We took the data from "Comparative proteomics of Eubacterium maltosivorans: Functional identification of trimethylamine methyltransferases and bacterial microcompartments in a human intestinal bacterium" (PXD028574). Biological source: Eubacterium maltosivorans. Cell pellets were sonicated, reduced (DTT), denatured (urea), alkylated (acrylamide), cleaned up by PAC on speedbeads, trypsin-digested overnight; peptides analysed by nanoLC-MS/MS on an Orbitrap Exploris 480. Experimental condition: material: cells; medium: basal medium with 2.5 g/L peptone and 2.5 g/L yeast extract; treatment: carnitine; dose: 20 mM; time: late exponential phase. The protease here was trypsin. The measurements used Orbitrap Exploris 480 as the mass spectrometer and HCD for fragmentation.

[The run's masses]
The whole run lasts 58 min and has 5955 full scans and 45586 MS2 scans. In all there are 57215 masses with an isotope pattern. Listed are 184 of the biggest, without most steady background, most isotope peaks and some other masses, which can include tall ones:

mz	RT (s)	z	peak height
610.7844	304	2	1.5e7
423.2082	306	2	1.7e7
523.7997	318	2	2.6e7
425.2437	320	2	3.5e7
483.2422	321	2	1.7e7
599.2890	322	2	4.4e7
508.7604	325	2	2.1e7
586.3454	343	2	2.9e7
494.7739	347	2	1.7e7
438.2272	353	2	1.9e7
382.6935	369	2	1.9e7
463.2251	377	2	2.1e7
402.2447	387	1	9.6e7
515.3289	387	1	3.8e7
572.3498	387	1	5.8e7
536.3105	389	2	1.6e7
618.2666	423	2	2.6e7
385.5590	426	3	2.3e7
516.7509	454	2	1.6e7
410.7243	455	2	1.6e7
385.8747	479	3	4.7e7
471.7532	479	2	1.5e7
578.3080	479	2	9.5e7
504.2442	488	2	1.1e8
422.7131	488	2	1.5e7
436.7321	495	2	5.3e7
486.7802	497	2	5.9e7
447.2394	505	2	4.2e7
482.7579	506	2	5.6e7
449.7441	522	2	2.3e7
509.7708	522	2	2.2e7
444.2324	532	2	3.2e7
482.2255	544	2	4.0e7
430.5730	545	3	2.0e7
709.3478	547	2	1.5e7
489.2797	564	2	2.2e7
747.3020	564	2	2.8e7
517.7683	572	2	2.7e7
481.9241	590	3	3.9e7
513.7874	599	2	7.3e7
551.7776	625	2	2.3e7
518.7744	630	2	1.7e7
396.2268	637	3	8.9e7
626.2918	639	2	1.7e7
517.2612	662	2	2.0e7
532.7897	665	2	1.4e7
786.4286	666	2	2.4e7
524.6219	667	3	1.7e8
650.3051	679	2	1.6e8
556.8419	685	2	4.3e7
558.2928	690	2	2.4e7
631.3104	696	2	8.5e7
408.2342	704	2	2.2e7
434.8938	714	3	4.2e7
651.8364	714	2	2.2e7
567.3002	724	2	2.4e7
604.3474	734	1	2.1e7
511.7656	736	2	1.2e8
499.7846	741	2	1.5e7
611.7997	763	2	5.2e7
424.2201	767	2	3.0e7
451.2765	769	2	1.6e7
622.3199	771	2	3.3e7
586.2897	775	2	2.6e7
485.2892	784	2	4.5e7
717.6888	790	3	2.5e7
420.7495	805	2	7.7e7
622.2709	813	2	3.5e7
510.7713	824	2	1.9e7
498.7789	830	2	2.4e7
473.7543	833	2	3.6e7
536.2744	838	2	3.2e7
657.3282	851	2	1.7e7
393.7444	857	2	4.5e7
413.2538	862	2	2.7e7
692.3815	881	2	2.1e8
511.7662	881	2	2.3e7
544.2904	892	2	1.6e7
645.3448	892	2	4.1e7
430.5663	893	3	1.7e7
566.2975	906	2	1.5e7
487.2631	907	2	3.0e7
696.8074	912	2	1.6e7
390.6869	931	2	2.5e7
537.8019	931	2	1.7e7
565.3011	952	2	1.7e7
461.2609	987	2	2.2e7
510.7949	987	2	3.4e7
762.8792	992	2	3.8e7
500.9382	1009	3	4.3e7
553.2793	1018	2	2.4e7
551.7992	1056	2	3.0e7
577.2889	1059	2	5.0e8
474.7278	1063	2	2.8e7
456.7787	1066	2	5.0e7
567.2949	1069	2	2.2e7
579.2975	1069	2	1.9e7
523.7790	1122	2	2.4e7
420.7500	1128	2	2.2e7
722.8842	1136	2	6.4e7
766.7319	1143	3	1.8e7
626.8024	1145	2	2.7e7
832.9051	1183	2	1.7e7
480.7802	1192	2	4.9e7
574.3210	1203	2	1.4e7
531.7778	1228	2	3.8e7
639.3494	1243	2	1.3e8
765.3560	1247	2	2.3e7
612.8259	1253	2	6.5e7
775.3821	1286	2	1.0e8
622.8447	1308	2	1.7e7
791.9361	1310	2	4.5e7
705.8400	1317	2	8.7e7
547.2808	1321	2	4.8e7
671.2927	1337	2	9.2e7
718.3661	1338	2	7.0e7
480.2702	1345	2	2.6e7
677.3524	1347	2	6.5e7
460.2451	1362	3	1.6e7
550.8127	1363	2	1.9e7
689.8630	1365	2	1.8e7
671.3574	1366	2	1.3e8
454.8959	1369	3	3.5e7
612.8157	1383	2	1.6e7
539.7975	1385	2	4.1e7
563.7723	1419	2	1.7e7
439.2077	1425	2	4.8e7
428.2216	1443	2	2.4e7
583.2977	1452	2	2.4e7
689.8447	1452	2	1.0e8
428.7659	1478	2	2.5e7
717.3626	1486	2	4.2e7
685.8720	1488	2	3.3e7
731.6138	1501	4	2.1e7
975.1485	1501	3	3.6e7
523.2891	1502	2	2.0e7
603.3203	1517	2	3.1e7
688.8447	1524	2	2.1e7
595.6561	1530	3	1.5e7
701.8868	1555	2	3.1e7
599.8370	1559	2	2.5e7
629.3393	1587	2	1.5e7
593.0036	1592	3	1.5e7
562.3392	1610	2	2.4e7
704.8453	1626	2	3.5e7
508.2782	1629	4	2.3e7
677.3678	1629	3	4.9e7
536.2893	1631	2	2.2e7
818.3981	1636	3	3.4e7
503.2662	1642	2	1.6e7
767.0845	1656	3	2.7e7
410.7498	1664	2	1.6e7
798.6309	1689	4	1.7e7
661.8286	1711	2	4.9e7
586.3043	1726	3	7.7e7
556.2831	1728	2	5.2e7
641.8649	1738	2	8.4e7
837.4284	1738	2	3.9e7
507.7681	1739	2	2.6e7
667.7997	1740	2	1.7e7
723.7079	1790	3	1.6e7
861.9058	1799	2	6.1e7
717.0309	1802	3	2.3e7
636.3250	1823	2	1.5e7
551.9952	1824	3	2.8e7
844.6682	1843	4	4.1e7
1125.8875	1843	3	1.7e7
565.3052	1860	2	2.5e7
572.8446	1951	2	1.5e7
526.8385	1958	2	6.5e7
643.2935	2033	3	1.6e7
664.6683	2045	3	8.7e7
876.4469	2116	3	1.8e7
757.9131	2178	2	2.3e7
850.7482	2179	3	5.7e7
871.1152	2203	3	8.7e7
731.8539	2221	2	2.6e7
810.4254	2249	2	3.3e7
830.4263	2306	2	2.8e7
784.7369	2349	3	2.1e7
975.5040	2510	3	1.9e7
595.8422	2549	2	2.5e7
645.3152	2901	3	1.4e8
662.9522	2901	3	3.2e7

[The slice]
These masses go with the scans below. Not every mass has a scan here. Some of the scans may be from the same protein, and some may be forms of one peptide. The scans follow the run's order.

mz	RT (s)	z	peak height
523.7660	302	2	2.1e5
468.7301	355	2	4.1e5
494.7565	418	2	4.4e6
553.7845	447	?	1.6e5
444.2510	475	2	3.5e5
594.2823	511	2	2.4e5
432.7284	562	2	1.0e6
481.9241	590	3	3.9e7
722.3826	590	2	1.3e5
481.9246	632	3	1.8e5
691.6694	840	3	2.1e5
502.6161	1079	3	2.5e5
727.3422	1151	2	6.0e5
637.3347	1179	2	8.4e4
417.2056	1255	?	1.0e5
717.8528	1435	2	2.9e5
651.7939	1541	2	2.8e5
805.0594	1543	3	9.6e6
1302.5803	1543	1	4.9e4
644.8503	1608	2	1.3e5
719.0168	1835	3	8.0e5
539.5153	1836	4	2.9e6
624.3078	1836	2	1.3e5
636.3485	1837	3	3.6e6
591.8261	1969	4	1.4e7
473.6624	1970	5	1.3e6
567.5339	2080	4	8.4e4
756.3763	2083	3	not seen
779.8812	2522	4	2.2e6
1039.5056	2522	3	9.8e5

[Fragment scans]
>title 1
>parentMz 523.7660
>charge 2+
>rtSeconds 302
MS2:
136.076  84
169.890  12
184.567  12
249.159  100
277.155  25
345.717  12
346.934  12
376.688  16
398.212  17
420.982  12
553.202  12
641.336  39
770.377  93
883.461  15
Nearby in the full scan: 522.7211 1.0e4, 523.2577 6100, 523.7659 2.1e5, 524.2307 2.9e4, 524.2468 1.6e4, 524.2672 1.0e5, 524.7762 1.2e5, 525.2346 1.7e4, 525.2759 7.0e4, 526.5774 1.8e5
Labelled peaks: {"immonium Y": 136.076, "a2": 249.159, "b2": 277.155, "y8-H2O^2+": 376.688, "y4": 398.212, "y7": 641.336, "y8": 770.377, "y9": 883.461}
Sequence: YIESGVHGGK
Posterior probability: 0.90
From: Putative K(+)-stimulated pyrophosphate-energized sodium pump (hppA, A0A4P9CB28)

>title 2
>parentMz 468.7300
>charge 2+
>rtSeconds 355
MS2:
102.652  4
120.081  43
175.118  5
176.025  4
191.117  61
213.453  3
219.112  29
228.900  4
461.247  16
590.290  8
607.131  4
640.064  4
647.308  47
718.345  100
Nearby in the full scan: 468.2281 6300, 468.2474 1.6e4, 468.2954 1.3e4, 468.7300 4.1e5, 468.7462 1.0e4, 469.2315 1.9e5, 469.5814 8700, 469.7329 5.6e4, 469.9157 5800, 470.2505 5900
Labelled peaks: {"immonium F": 120.081, "y1": 175.118, "a2": 191.117, "b2": 219.112, "y4": 461.247, "y5": 590.290, "y6": 647.308, "y7": 718.345}
Sequence: AFAGESQAR
Posterior probability: 0.99
From: Rubrerythrin family protein (CPZ25_011190, A0A4P9C8N2)

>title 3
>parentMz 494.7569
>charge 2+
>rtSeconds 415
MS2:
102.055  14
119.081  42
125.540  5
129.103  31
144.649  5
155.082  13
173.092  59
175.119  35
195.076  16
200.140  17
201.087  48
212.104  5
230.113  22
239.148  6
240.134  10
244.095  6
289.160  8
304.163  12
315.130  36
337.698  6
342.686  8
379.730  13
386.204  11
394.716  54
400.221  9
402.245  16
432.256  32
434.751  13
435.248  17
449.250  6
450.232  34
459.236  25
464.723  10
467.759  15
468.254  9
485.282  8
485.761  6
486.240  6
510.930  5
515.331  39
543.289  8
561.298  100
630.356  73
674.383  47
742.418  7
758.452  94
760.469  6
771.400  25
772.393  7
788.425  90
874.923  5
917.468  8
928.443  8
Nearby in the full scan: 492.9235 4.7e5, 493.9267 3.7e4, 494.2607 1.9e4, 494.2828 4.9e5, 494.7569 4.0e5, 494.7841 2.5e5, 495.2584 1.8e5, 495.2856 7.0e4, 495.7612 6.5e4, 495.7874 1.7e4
Labelled peaks: {"immonium E": 102.055, "a2": 173.092, "y1": 175.119, "b2": 201.087, "int. EN": 244.095, "y2": 304.163, "b3": 315.130, "y5^2+": 337.698, "y6-NH3^2+": 386.204, "y6^2+": 394.716, "y3": 432.256, "y7-H2O^2+": 450.232, "y7^2+": 459.236, "precursor-NH3^2+": 486.240, "y4-H2O": 543.289, "y4": 561.298, "y5": 674.383, "y6-NH3": 771.400, "y6": 788.425, "y7": 917.468}
Sequence: AENIEKER
Posterior probability: 0.99
From: Rubrerythrin family protein (CPZ25_011190, A0A4P9C8N2)

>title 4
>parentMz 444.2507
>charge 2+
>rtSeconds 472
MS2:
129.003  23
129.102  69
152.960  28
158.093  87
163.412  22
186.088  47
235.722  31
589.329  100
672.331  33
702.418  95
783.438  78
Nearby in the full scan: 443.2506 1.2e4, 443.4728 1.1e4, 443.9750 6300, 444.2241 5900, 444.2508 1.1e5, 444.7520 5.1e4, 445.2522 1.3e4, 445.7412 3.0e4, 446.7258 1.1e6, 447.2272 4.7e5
Labelled peaks: {"y1-H2O": 129.102, "a2": 158.093, "b2": 186.088, "y5": 589.329, "y6": 702.418}
Sequence: NAINQSIK
Posterior probability: 0.90
From: Phosphate acyltransferase (plsX, A0A4P9CF13)

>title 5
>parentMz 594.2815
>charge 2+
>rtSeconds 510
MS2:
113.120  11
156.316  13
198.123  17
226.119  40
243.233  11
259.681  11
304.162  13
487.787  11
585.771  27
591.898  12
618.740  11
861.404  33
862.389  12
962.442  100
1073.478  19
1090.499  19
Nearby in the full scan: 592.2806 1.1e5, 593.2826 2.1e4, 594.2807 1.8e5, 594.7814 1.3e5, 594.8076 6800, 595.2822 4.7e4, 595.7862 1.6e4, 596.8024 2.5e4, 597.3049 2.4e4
Labelled peaks: {"a2": 198.123, "b2": 226.119, "y2": 304.162, "precursor-NH3^2+": 585.771, "y8": 962.442, "y9-NH3": 1073.478, "y9": 1090.499}
Sequence: PQTGEELEER
Posterior probability: 0.90
From: Glu/Leu/Phe/Val dehydrogenase (CPZ25_019405, A0A4P9CF56)

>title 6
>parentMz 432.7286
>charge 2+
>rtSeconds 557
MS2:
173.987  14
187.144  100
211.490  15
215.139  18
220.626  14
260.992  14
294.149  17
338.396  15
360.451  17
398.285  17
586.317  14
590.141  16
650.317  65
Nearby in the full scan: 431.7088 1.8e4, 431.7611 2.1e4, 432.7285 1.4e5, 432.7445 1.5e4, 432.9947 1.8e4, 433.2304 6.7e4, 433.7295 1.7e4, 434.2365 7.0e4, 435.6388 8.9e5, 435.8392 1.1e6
Labelled peaks: {"a2": 187.144, "b2": 215.139, "y2": 294.149, "y5-CH4SO": 586.317, "y5": 650.317}
Sequence: TLENLM[Oxidation]K
Posterior probability: 0.90
From: Rubrerythrin family protein (CPZ25_011190, A0A4P9C8N2)

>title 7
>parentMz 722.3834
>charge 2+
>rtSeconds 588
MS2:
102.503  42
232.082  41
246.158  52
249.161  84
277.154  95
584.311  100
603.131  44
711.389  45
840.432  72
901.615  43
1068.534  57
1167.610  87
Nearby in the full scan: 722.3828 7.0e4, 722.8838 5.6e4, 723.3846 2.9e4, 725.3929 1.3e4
Labelled peaks: {"y2": 246.158, "a2": 249.161, "b2": 277.154, "y10^2+": 584.311, "y6": 711.389, "y7": 840.432, "y9": 1068.534, "y10": 1167.610}
Sequence: YIVEVEKAHEAR
Posterior probability: 0.90
From: Rubrerythrin family protein (CPZ25_011190, A0A4P9C8N2)

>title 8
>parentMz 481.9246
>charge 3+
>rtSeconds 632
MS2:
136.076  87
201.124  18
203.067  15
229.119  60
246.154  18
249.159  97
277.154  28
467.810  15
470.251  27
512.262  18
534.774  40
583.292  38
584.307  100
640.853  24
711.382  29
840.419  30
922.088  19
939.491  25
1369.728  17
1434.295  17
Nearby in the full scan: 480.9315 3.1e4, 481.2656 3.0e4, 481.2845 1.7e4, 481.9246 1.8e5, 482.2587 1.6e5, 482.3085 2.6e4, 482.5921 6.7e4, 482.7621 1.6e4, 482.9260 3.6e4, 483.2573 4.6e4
The same neutral mass as scan 7, at another charge. The peaks in common include scan 7's b2, y2, y6, y7 and y10^2+.
Labelled peaks: {"immonium Y": 136.076, "int. VE-CO": 201.124, "int. VE": 229.119, "y2": 246.154, "a2": 249.159, "b2": 277.154, "y8^2+": 470.251, "y4": 512.262, "y9^2+": 534.774, "y5": 583.292, "y10^2+": 584.307, "y11^2+": 640.853, "y6": 711.382, "y7": 840.419, "y8": 939.491}
Sequence: YIVEVEKAHEAR
Posterior probability: 0.99
From: Rubrerythrin family protein (CPZ25_011190, A0A4P9C8N2)

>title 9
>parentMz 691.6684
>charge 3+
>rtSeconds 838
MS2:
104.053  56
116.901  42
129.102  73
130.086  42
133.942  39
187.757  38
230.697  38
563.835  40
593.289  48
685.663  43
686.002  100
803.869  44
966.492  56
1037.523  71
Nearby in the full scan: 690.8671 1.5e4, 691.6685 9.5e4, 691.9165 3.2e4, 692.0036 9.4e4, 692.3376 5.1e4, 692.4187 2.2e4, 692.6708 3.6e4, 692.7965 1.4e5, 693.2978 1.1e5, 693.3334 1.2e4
Labelled peaks: {"immonium M": 104.053, "y1-H2O": 129.102, "y1-NH3": 130.086, "y5": 593.289, "precursor-H2O^3+": 685.663, "precursor-NH3^3+": 686.002, "y9": 966.492, "y10": 1037.523}
Sequence: QFKEDSGIMAGTSKPDYAK
Posterior probability: 0.60
Other possibilities: anything else 0.40
From: Putative K(+)-stimulated pyrophosphate-energized sodium pump (hppA, A0A4P9CB28), if the peptide is right

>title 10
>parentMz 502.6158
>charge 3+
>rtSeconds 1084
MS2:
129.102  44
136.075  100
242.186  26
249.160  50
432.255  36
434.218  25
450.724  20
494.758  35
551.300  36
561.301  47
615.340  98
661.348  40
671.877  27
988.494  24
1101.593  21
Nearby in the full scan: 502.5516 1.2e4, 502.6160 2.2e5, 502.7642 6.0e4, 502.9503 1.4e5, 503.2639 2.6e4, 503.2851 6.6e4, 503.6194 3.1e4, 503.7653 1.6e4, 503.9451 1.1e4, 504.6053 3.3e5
Labelled peaks: {"immonium Y": 136.075, "int. LK": 242.186, "a2": 249.160, "y3": 432.255, "y7-NH3^2+": 450.724, "y8^2+": 494.758, "y9^2+": 551.300, "y4": 561.301, "y10^2+": 615.340, "y11^2+": 671.877, "y8": 988.494, "y9": 1101.593}
Sequence: YLKLAENIEKER
Posterior probability: 0.99
From: Rubrerythrin family protein (CPZ25_011190, A0A4P9C8N2)

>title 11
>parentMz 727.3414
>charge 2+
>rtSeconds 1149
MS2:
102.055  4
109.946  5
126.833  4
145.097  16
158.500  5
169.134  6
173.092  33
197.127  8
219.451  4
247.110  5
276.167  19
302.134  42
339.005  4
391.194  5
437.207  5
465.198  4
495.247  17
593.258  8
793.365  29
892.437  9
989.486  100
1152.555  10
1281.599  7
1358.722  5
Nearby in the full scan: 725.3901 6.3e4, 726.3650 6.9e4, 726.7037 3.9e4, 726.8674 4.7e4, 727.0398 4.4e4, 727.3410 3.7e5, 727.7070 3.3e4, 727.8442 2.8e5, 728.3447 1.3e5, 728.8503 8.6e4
Labelled peaks: {"immonium E": 102.055, "a2": 145.097, "int. PV-CO": 169.134, "b2": 173.092, "int. PV": 197.127, "y2": 276.167, "b3": 302.134, "y3": 391.194, "b4": 465.198, "y9^2+": 495.247, "y5": 593.258, "y7": 793.365, "y8": 892.437, "y9": 989.486, "y10": 1152.555, "y11": 1281.599}
Sequence: TAEYPVSLSDDTR
Posterior probability: 0.99
From: Rubrerythrin family protein (CPZ25_011190, A0A4P9C8N2)

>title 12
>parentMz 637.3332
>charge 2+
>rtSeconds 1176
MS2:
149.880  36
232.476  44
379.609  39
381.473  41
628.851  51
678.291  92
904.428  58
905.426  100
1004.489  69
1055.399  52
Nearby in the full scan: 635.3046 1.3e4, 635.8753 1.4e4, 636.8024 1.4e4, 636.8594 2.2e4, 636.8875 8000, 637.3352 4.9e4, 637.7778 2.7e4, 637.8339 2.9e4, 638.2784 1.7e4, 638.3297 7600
Labelled peaks: {"y6": 678.291, "y8": 905.426, "y9": 1004.489}
Sequence: VGLVNIGSEEEK
Posterior probability: 0.90
From: Phosphate acyltransferase (plsX, A0A4P9CF13)

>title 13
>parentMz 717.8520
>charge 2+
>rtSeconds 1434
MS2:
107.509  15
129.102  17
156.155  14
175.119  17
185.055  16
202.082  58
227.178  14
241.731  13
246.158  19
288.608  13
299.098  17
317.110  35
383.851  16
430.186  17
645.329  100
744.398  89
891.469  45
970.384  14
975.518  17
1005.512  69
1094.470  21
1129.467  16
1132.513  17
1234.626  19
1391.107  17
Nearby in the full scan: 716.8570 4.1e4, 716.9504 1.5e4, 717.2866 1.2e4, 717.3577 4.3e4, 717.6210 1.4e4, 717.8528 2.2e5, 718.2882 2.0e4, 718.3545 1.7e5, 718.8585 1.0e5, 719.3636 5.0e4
Labelled peaks: {"y1": 175.119, "b2-NH3": 185.055, "b2": 202.082, "y2": 246.158, "b3-H2O": 299.098, "b3": 317.110, "y6": 645.329, "y7": 744.398, "y8": 891.469, "y9": 1005.512}
Sequence: NSDLNFVGNVEAR
Posterior probability: 0.99
From: Phosphate acyltransferase (plsX, A0A4P9CF13)

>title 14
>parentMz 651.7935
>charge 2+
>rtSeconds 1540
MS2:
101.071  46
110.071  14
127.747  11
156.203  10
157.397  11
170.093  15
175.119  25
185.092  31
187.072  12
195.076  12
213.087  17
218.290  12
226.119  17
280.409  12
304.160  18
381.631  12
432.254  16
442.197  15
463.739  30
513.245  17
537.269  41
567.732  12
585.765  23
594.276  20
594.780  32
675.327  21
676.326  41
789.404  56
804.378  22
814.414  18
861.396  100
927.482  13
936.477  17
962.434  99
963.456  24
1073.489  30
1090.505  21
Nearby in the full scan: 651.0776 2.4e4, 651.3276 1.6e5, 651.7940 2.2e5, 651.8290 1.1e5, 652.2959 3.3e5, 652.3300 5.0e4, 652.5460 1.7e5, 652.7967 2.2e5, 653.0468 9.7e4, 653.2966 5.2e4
Against scan 5, this peptide measures about 115.02 Da heavier. Shared peaks include scan 5's y2, y8 and y9.
Labelled peaks: {"immonium Q": 101.071, "y1": 175.119, "a2": 185.092, "int. GE": 187.072, "b2-H2O": 195.076, "b2": 213.087, "int. PQ": 226.119, "y2": 304.160, "b4": 442.197, "y10-NH3^2+": 585.765, "y10^2+": 594.276, "y5": 675.327, "y6": 804.378, "y7": 861.396, "y8": 962.434, "y9-NH3": 1073.489, "y9": 1090.505}
Sequence: DPQTGEELEER
Posterior probability: 0.99
From: Glu/Leu/Phe/Val dehydrogenase (CPZ25_019405, A0A4P9CF56)

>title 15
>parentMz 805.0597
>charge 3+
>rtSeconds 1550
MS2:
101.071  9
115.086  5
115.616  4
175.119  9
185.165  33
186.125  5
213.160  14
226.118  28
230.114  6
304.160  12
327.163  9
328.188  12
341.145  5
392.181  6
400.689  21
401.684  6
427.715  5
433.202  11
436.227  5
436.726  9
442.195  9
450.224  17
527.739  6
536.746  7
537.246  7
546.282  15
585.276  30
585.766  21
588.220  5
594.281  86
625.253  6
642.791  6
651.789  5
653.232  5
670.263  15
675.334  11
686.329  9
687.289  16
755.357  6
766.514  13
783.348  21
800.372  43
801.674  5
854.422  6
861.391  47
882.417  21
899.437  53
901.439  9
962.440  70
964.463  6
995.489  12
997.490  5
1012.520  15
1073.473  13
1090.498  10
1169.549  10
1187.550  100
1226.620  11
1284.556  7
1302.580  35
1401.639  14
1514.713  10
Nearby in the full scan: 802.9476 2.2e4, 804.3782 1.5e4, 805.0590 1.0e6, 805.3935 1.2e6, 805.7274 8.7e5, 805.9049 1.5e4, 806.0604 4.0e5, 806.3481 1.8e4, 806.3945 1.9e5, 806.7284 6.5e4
Against scan 14, the neutral mass is about 1110.58 Da heavier. The peaks in common include that scan's y1, y2, y5, y7, y8, y9 and y10^2+.
Labelled peaks: {"immonium Q": 101.071, "y1": 175.119, "a2": 185.165, "b2": 213.160, "int. PQ": 226.118, "int. QT": 230.114, "y2": 304.160, "int. PQT": 327.163, "int. LVD": 328.188, "int. DPQ": 341.145, "y3": 433.202, "int. DPQT": 442.195, "y9-H2O^2+": 536.746, "y9-NH3^2+": 537.246, "y4": 546.282, "y10-H2O^2+": 585.276, "y10-NH3^2+": 585.766, "y10^2+": 594.281, "y11-H2O^2+": 642.791, "y11^2+": 651.789, "y5": 675.334, "b7": 686.329, "b8-NH3": 783.348, "b8": 800.372, "y7": 861.391, "b9-NH3": 882.417, "b9": 899.437, "y8": 962.440, "b10-NH3": 995.489, "b10": 1012.520, "y9-NH3": 1073.473, "y9": 1090.498, "y10-H2O": 1169.549, "y10": 1187.550, "b12": 1226.620, "y11-H2O": 1284.556, "y11": 1302.580, "y12": 1401.639, "y13": 1514.713}
Sequence: IVGGC[Propionamide]ANNVLVDPQTGEELEER
Posterior probability: 0.70
Other possibilities: anything else 0.30
From: Glu/Leu/Phe/Val dehydrogenase (CPZ25_019405, A0A4P9CF56), if the peptide is right

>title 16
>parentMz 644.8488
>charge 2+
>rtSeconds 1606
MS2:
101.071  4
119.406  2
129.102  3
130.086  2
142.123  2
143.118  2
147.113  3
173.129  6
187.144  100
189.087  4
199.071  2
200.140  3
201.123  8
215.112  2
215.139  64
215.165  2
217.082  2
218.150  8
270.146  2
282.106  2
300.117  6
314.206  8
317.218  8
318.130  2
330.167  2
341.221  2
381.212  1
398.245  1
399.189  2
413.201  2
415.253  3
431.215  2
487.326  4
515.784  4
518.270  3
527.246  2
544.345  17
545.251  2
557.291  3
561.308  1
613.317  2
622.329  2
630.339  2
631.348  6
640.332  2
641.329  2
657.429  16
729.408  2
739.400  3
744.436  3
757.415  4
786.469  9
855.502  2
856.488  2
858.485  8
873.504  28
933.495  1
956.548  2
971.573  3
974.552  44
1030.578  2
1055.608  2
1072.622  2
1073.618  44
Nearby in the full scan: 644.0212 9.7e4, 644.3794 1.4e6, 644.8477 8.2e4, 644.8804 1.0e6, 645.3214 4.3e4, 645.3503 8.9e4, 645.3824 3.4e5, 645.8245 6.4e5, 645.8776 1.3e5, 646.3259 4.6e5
Labelled peaks: {"y1-H2O": 129.102, "y1-NH3": 130.086, "y1": 147.113, "a2": 189.087, "b2-H2O": 199.071, "y2-H2O": 200.140, "y2-NH3": 201.123, "b2": 217.082, "y2": 218.150, "b3-H2O": 300.117, "b3": 318.130, "y3": 381.212, "b4-H2O": 413.201, "b4": 431.215, "y4": 518.270, "b5-H2O": 527.246, "b5": 545.251, "y5": 631.348, "b6-H2O": 640.332, "y6": 744.436, "y7": 858.485, "y8": 971.573, "y9-NH3": 1055.608, "y9": 1072.622}
Sequence: DTTLNIIHYAK
Posterior probability: 0.90
From: Glu/Leu/Phe/Val dehydrogenase (CPZ25_019405, A0A4P9CF56)

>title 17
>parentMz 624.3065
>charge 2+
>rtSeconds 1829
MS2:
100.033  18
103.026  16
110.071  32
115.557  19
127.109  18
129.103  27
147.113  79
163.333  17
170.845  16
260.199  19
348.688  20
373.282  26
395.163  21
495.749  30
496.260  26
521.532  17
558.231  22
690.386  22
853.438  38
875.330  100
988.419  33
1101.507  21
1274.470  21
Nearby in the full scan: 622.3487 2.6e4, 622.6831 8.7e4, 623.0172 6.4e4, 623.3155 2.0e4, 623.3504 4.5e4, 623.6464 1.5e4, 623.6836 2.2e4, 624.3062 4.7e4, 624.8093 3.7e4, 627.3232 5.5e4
Labelled peaks: {"immonium H": 110.071, "y1-H2O": 129.103, "y1": 147.113, "y2": 260.199, "y3": 373.282, "b4": 395.163, "y8^2+": 495.749, "b5": 558.231, "y6": 690.386, "y7": 853.438, "b8": 875.330, "b9": 988.419, "b10": 1101.507}
Sequence: AADHYAMDIIK
Posterior probability: 0.99
From: Glu/Leu/Phe/Val dehydrogenase (CPZ25_019405, A0A4P9CF56)

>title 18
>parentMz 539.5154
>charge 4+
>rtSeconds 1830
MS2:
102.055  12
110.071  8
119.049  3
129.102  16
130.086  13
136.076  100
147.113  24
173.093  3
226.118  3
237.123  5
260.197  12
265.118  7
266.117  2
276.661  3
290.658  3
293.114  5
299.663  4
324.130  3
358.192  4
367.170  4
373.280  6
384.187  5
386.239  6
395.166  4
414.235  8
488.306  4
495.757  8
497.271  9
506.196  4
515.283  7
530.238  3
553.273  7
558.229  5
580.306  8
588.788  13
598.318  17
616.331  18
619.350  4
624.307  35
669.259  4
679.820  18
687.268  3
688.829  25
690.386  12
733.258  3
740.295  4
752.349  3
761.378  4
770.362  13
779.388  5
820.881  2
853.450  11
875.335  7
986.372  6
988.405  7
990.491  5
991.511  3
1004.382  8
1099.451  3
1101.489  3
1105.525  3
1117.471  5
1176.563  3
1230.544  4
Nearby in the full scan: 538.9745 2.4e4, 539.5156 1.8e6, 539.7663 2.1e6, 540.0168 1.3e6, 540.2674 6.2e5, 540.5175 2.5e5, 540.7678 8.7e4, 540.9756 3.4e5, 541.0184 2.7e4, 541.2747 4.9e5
Compared with scan 17, the neutral mass is about 907.43 Da heavier. The two peak together, so the shorter may have broken off the longer in the ion source. The peaks in common include scan 17's y1, y2, y3, y6, y7 and y8^2+.
Labelled peaks: {"immonium E": 102.055, "immonium H": 110.071, "y1-H2O": 129.102, "y1-NH3": 130.086, "immonium Y": 136.076, "y1": 147.113, "b2-H2O": 226.118, "int. TY-CO": 237.123, "y2": 260.197, "int. TY": 265.118, "int. YE": 293.114, "b6-H2O^2+": 299.663, "int. ADH": 324.130, "y3": 373.280, "a4": 386.239, "int. AADH": 395.166, "b4": 414.235, "y4": 488.306, "y8^2+": 495.757, "b5-H2O": 497.271, "b5": 515.283, "y9^2+": 553.273, "y10^2+": 588.788, "b6-H2O": 598.318, "b6": 616.331, "y5": 619.350, "y11^2+": 624.307, "y12-H2O^2+": 679.820, "y12^2+": 688.829, "y6": 690.386, "b7-H2O": 761.378, "y13^2+": 770.362, "b7": 779.388, "y14^2+": 820.881, "y7": 853.450, "y9": 1105.525, "y10": 1176.563}
Sequence: DKGITTYEAADHYAMDIIK
Posterior probability: 0.99
From: Glu/Leu/Phe/Val dehydrogenase (CPZ25_019405, A0A4P9CF56)

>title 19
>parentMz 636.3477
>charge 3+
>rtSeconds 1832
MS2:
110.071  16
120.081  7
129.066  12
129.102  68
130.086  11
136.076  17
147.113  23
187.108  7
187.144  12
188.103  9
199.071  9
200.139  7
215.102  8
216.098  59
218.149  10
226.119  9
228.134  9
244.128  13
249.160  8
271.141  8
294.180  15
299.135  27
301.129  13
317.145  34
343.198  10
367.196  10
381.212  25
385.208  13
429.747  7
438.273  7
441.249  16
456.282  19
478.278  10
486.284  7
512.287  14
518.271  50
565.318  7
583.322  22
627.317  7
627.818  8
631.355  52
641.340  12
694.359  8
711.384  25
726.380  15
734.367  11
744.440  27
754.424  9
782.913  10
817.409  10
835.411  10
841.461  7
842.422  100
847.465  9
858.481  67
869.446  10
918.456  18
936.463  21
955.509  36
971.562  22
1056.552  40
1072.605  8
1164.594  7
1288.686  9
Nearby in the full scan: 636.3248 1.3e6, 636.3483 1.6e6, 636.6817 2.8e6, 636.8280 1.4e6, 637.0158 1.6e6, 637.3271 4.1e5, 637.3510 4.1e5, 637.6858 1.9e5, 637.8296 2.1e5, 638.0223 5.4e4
Against scan 16, this peptide measures about 618.34 Da heavier. Shared peaks include that scan's y2, y3, y4, y5, y6, y7, y8 and y9. Moved by the same mass: that scan's b2 to 835.411 (b7 here), b3 to 936.463 (b8 here).
Labelled peaks: {"immonium H": 110.071, "y1-H2O": 129.102, "y1-NH3": 130.086, "immonium Y": 136.076, "y1": 147.113, "a2": 187.108, "y2-H2O": 200.139, "b2": 215.102, "y2": 218.149, "int. LN": 228.134, "int. DK": 244.128, "int. HY": 301.129, "b3": 343.198, "y3": 381.212, "y7^2+": 429.747, "b4-H2O": 438.273, "b4": 456.282, "int. NIIH": 478.278, "y8^2+": 486.284, "y4": 518.271, "y5": 631.355, "y12^2+": 726.380, "b6": 734.367, "y6": 744.440, "y13^2+": 782.913, "b7-H2O": 817.409, "b7": 835.411, "y7-NH3": 841.461, "y7": 858.481, "b8-H2O": 918.456, "b8": 936.463, "y8": 971.562, "y9": 1072.605, "y11": 1288.686}
Sequence: VDKIYDTTLNIIHYAK
Posterior probability: 0.99
From: Glu/Leu/Phe/Val dehydrogenase (CPZ25_019405, A0A4P9CF56)
Further peaks fit a co-eluting peptide: TNTIMQAAFFK (2+, m/z 636.32): b2 216.098, y2 294.180, b3 317.145, y3 441.249, y4 512.287, y5 583.322, y6 711.384, y7 842.422, y8 955.509, y9 1056.552

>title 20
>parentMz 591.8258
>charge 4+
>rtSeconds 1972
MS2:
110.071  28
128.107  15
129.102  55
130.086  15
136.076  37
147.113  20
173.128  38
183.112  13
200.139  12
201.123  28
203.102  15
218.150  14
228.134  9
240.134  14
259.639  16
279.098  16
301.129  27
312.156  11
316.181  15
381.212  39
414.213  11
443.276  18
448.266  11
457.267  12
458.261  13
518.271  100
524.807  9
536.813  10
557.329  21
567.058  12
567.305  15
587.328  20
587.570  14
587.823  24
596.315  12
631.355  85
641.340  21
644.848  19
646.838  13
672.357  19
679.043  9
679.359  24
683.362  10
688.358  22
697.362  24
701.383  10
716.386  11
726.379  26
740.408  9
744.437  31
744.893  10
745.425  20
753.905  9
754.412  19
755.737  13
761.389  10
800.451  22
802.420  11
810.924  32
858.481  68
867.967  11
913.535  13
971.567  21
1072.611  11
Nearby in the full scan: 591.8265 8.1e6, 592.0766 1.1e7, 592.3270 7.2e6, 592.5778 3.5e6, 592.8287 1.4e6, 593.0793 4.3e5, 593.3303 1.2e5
Against scan 19, the neutral mass is about 457.25 Da heavier. The peaks in common include that scan's y3, y4, y5, y6, y7, y8, y9 and y12^2+. Shifted by that mass: scan 19's b2 to 672.357 (b6 here), b3 to 800.451 (b7 here), b4 to 913.535 (b8 here).
Labelled peaks: {"immonium H": 110.071, "y1-H2O": 129.102, "y1-NH3": 130.086, "immonium Y": 136.076, "y1": 147.113, "a2": 173.128, "b2-H2O": 183.112, "y2-H2O": 200.139, "b2": 201.123, "int. TT": 203.102, "y2": 218.150, "int. LN": 228.134, "y4^2+": 259.639, "int. YD": 279.098, "int. HY": 301.129, "b3-H2O": 312.156, "y5^2+": 316.181, "y3": 381.212, "int. IHY": 414.213, "b8-H2O^2+": 448.266, "b8^2+": 457.267, "b4": 458.261, "y4": 518.271, "y9^2+": 536.813, "b5": 557.329, "y19^4+": 567.058, "y19^4+ isotope": 567.305, "y10^2+": 587.328, "precursor-NH3^4+": 587.570, "precursor-NH3^4+ isotope": 587.823, "b10^2+": 596.315, "y5": 631.355, "y11^2+": 644.848, "b11^2+": 646.838, "b6": 672.357, "y17^3+": 679.043, "b12-H2O^2+": 688.358, "b12^2+": 697.362, "b18^3+": 716.386, "y12^2+": 726.379, "y6": 744.437, "b13-H2O^2+": 744.893, "b13^2+": 753.905, "y19^3+": 755.737, "b7": 800.451, "b14-NH3^2+": 802.420, "b14^2+": 810.924, "y7": 858.481, "b8": 913.535, "y8": 971.567, "y9": 1072.611}
Sequence: VTEKVDKIYDTTLNIIHYAK
Posterior probability: 0.99
From: Glu/Leu/Phe/Val dehydrogenase (CPZ25_019405, A0A4P9CF56)

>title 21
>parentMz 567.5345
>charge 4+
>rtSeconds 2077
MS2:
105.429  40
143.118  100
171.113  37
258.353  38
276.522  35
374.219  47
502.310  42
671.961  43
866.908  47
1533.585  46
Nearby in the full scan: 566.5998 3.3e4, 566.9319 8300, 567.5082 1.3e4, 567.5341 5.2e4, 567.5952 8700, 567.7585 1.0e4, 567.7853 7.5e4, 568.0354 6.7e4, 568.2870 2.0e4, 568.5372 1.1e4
Labelled peaks: {"a2": 143.118, "b2": 171.113, "y4": 374.219, "y5": 502.310}
Sequence: GITTYEAADHYAMDIIKAGRA
Posterior probability: 0.60
Other possibilities: anything else 0.40
From: Glu/Leu/Phe/Val dehydrogenase (CPZ25_019405, A0A4P9CF56), if the peptide is right

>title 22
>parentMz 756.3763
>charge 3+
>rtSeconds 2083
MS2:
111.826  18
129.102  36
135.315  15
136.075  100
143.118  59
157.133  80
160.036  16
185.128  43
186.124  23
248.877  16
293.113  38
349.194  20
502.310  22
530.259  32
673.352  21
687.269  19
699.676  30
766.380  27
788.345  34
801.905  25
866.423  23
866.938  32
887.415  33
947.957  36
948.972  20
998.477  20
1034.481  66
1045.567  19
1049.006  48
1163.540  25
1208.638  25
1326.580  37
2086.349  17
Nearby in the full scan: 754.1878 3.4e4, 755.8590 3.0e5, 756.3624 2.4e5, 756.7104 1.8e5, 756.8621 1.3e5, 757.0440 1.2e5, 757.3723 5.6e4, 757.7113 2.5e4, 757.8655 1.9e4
Labelled peaks: {"immonium Y": 136.075, "a2": 143.118, "y5": 502.310, "y12^2+": 673.352, "y14^2+": 766.380, "y15^2+": 801.905, "y16^2+": 866.423, "y17^2+": 947.957, "y18^2+": 998.477, "y10": 1045.567, "y19^2+": 1049.006, "y11": 1208.638}
Sequence: GITTYEAADHYAMDIIKAGRA
Posterior probability: 0.99
From: Glu/Leu/Phe/Val dehydrogenase (CPZ25_019405, A0A4P9CF56)
Further peaks fit a co-eluting peptide: ALYEFVEEYGKY (2+, m/z 755.86): b2 185.128, y4 530.259, y6 788.345, y7 887.415, y8 1034.481, y10 1326.580

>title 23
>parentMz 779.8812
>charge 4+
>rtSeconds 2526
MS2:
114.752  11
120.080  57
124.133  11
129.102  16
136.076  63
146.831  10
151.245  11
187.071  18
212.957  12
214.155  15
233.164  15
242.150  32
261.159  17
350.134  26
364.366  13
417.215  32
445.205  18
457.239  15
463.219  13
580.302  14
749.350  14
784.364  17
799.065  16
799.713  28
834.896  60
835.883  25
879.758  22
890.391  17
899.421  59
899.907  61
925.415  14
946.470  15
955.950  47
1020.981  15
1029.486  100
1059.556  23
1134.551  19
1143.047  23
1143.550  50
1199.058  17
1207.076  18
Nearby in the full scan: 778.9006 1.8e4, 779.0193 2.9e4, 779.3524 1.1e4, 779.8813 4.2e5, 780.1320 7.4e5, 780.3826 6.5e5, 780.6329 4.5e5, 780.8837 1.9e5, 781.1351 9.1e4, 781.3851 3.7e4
Labelled peaks: {"immonium F": 120.080, "y1-H2O": 129.102, "immonium Y": 136.076, "b2": 187.071, "int. IQ-CO": 214.155, "int. IF-CO": 233.164, "int. IQ": 242.150, "int. IF": 261.159, "b3": 350.134, "b4-H2O": 445.205, "y3": 457.239, "b4": 463.219, "y13^2+": 784.364, "y14^2+": 834.896, "y15-H2O^2+": 890.391, "y15^2+": 899.421, "y7": 925.415, "b8": 946.470, "y16^2+": 955.950, "y17-NH3^2+": 1020.981, "y17^2+": 1029.486, "b9": 1059.556, "y19-NH3^2+": 1134.551, "y19^2+": 1143.047, "y19^2+ isotope": 1143.550, "y20^2+": 1207.076}
Sequence: EGYIQIQNIFLETAANEKEHAEMFYK
Posterior probability: 0.99
From: Rubrerythrin family protein (CPZ25_011190, A0A4P9C8N2)

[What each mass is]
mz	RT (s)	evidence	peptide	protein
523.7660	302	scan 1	YIESGVHGGK	hppA
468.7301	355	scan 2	AFAGESQAR	Rubrerythrin family protein (A0A4P9C8N2)
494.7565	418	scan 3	AENIEKER	Rubrerythrin family protein (A0A4P9C8N2)
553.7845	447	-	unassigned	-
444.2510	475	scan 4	NAINQSIK	plsX
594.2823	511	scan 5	PQTGEELEER	Glu/Leu/Phe/Val dehydrogenase (A0A4P9CF56)
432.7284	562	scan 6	TLENLM[Oxidation]K	Rubrerythrin family protein (A0A4P9C8N2)
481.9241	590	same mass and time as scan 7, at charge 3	YIVEVEKAHEAR	Rubrerythrin family protein (A0A4P9C8N2)
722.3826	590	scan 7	YIVEVEKAHEAR	Rubrerythrin family protein (A0A4P9C8N2)
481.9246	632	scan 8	YIVEVEKAHEAR	Rubrerythrin family protein (A0A4P9C8N2)
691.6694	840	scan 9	QFKEDSGIMAGTSKPDYAK (uncertain)	hppA, if the peptide is right
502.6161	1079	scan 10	YLKLAENIEKER	Rubrerythrin family protein (A0A4P9C8N2)
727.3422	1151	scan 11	TAEYPVSLSDDTR	Rubrerythrin family protein (A0A4P9C8N2)
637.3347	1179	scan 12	VGLVNIGSEEEK	plsX
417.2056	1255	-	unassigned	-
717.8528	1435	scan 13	NSDLNFVGNVEAR	plsX
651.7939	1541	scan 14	DPQTGEELEER	Glu/Leu/Phe/Val dehydrogenase (A0A4P9CF56)
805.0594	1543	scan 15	IVGGC[Propionamide]ANNVLVDPQTGEELEER (uncertain)	Glu/Leu/Phe/Val dehydrogenase (A0A4P9CF56), if the peptide is right
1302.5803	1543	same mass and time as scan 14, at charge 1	DPQTGEELEER	Glu/Leu/Phe/Val dehydrogenase (A0A4P9CF56)
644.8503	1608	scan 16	DTTLNIIHYAK	Glu/Leu/Phe/Val dehydrogenase (A0A4P9CF56)
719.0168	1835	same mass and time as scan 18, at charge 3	DKGITTYEAADHYAMDIIK	Glu/Leu/Phe/Val dehydrogenase (A0A4P9CF56)
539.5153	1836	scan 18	DKGITTYEAADHYAMDIIK	Glu/Leu/Phe/Val dehydrogenase (A0A4P9CF56)
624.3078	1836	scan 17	AADHYAMDIIK	Glu/Leu/Phe/Val dehydrogenase (A0A4P9CF56)
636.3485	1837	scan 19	VDKIYDTTLNIIHYAK	Glu/Leu/Phe/Val dehydrogenase (A0A4P9CF56)
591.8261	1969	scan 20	VTEKVDKIYDTTLNIIHYAK	Glu/Leu/Phe/Val dehydrogenase (A0A4P9CF56)
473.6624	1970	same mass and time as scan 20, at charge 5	VTEKVDKIYDTTLNIIHYAK	Glu/Leu/Phe/Val dehydrogenase (A0A4P9CF56)
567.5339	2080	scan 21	GITTYEAADHYAMDIIKAGRA (uncertain)	Glu/Leu/Phe/Val dehydrogenase (A0A4P9CF56), if the peptide is right
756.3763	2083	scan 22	GITTYEAADHYAMDIIKAGRA	Glu/Leu/Phe/Val dehydrogenase (A0A4P9CF56)
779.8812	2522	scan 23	EGYIQIQNIFLETAANEKEHAEMFYK	Rubrerythrin family protein (A0A4P9C8N2)
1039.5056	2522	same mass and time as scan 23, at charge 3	EGYIQIQNIFLETAANEKEHAEMFYK	Rubrerythrin family protein (A0A4P9C8N2)

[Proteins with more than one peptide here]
- Scans 2, 3, 6, 7, 8, 10, 11 and 23: 7 peptides of Rubrerythrin family protein (CPZ25_011190, A0A4P9C8N2). These scans cover residues 9-24, 37-62, 80-92 and 131-154 of its 199 residues.
- Scans 4, 12 and 13: 3 peptides of Phosphate acyltransferase (plsX, A0A4P9CF13). These scans cover residues 174-185, 199-211 and 305-312 of its 338 residues.
- Scans 5, 14, 16, 17, 18, 19, 20 and 22: 8 peptides of Glu/Leu/Phe/Val dehydrogenase (CPZ25_019405, A0A4P9CF56). These scans cover residues 263-273 and 305-347 of its 347 residues. Scans 15 and 21 may belong here too.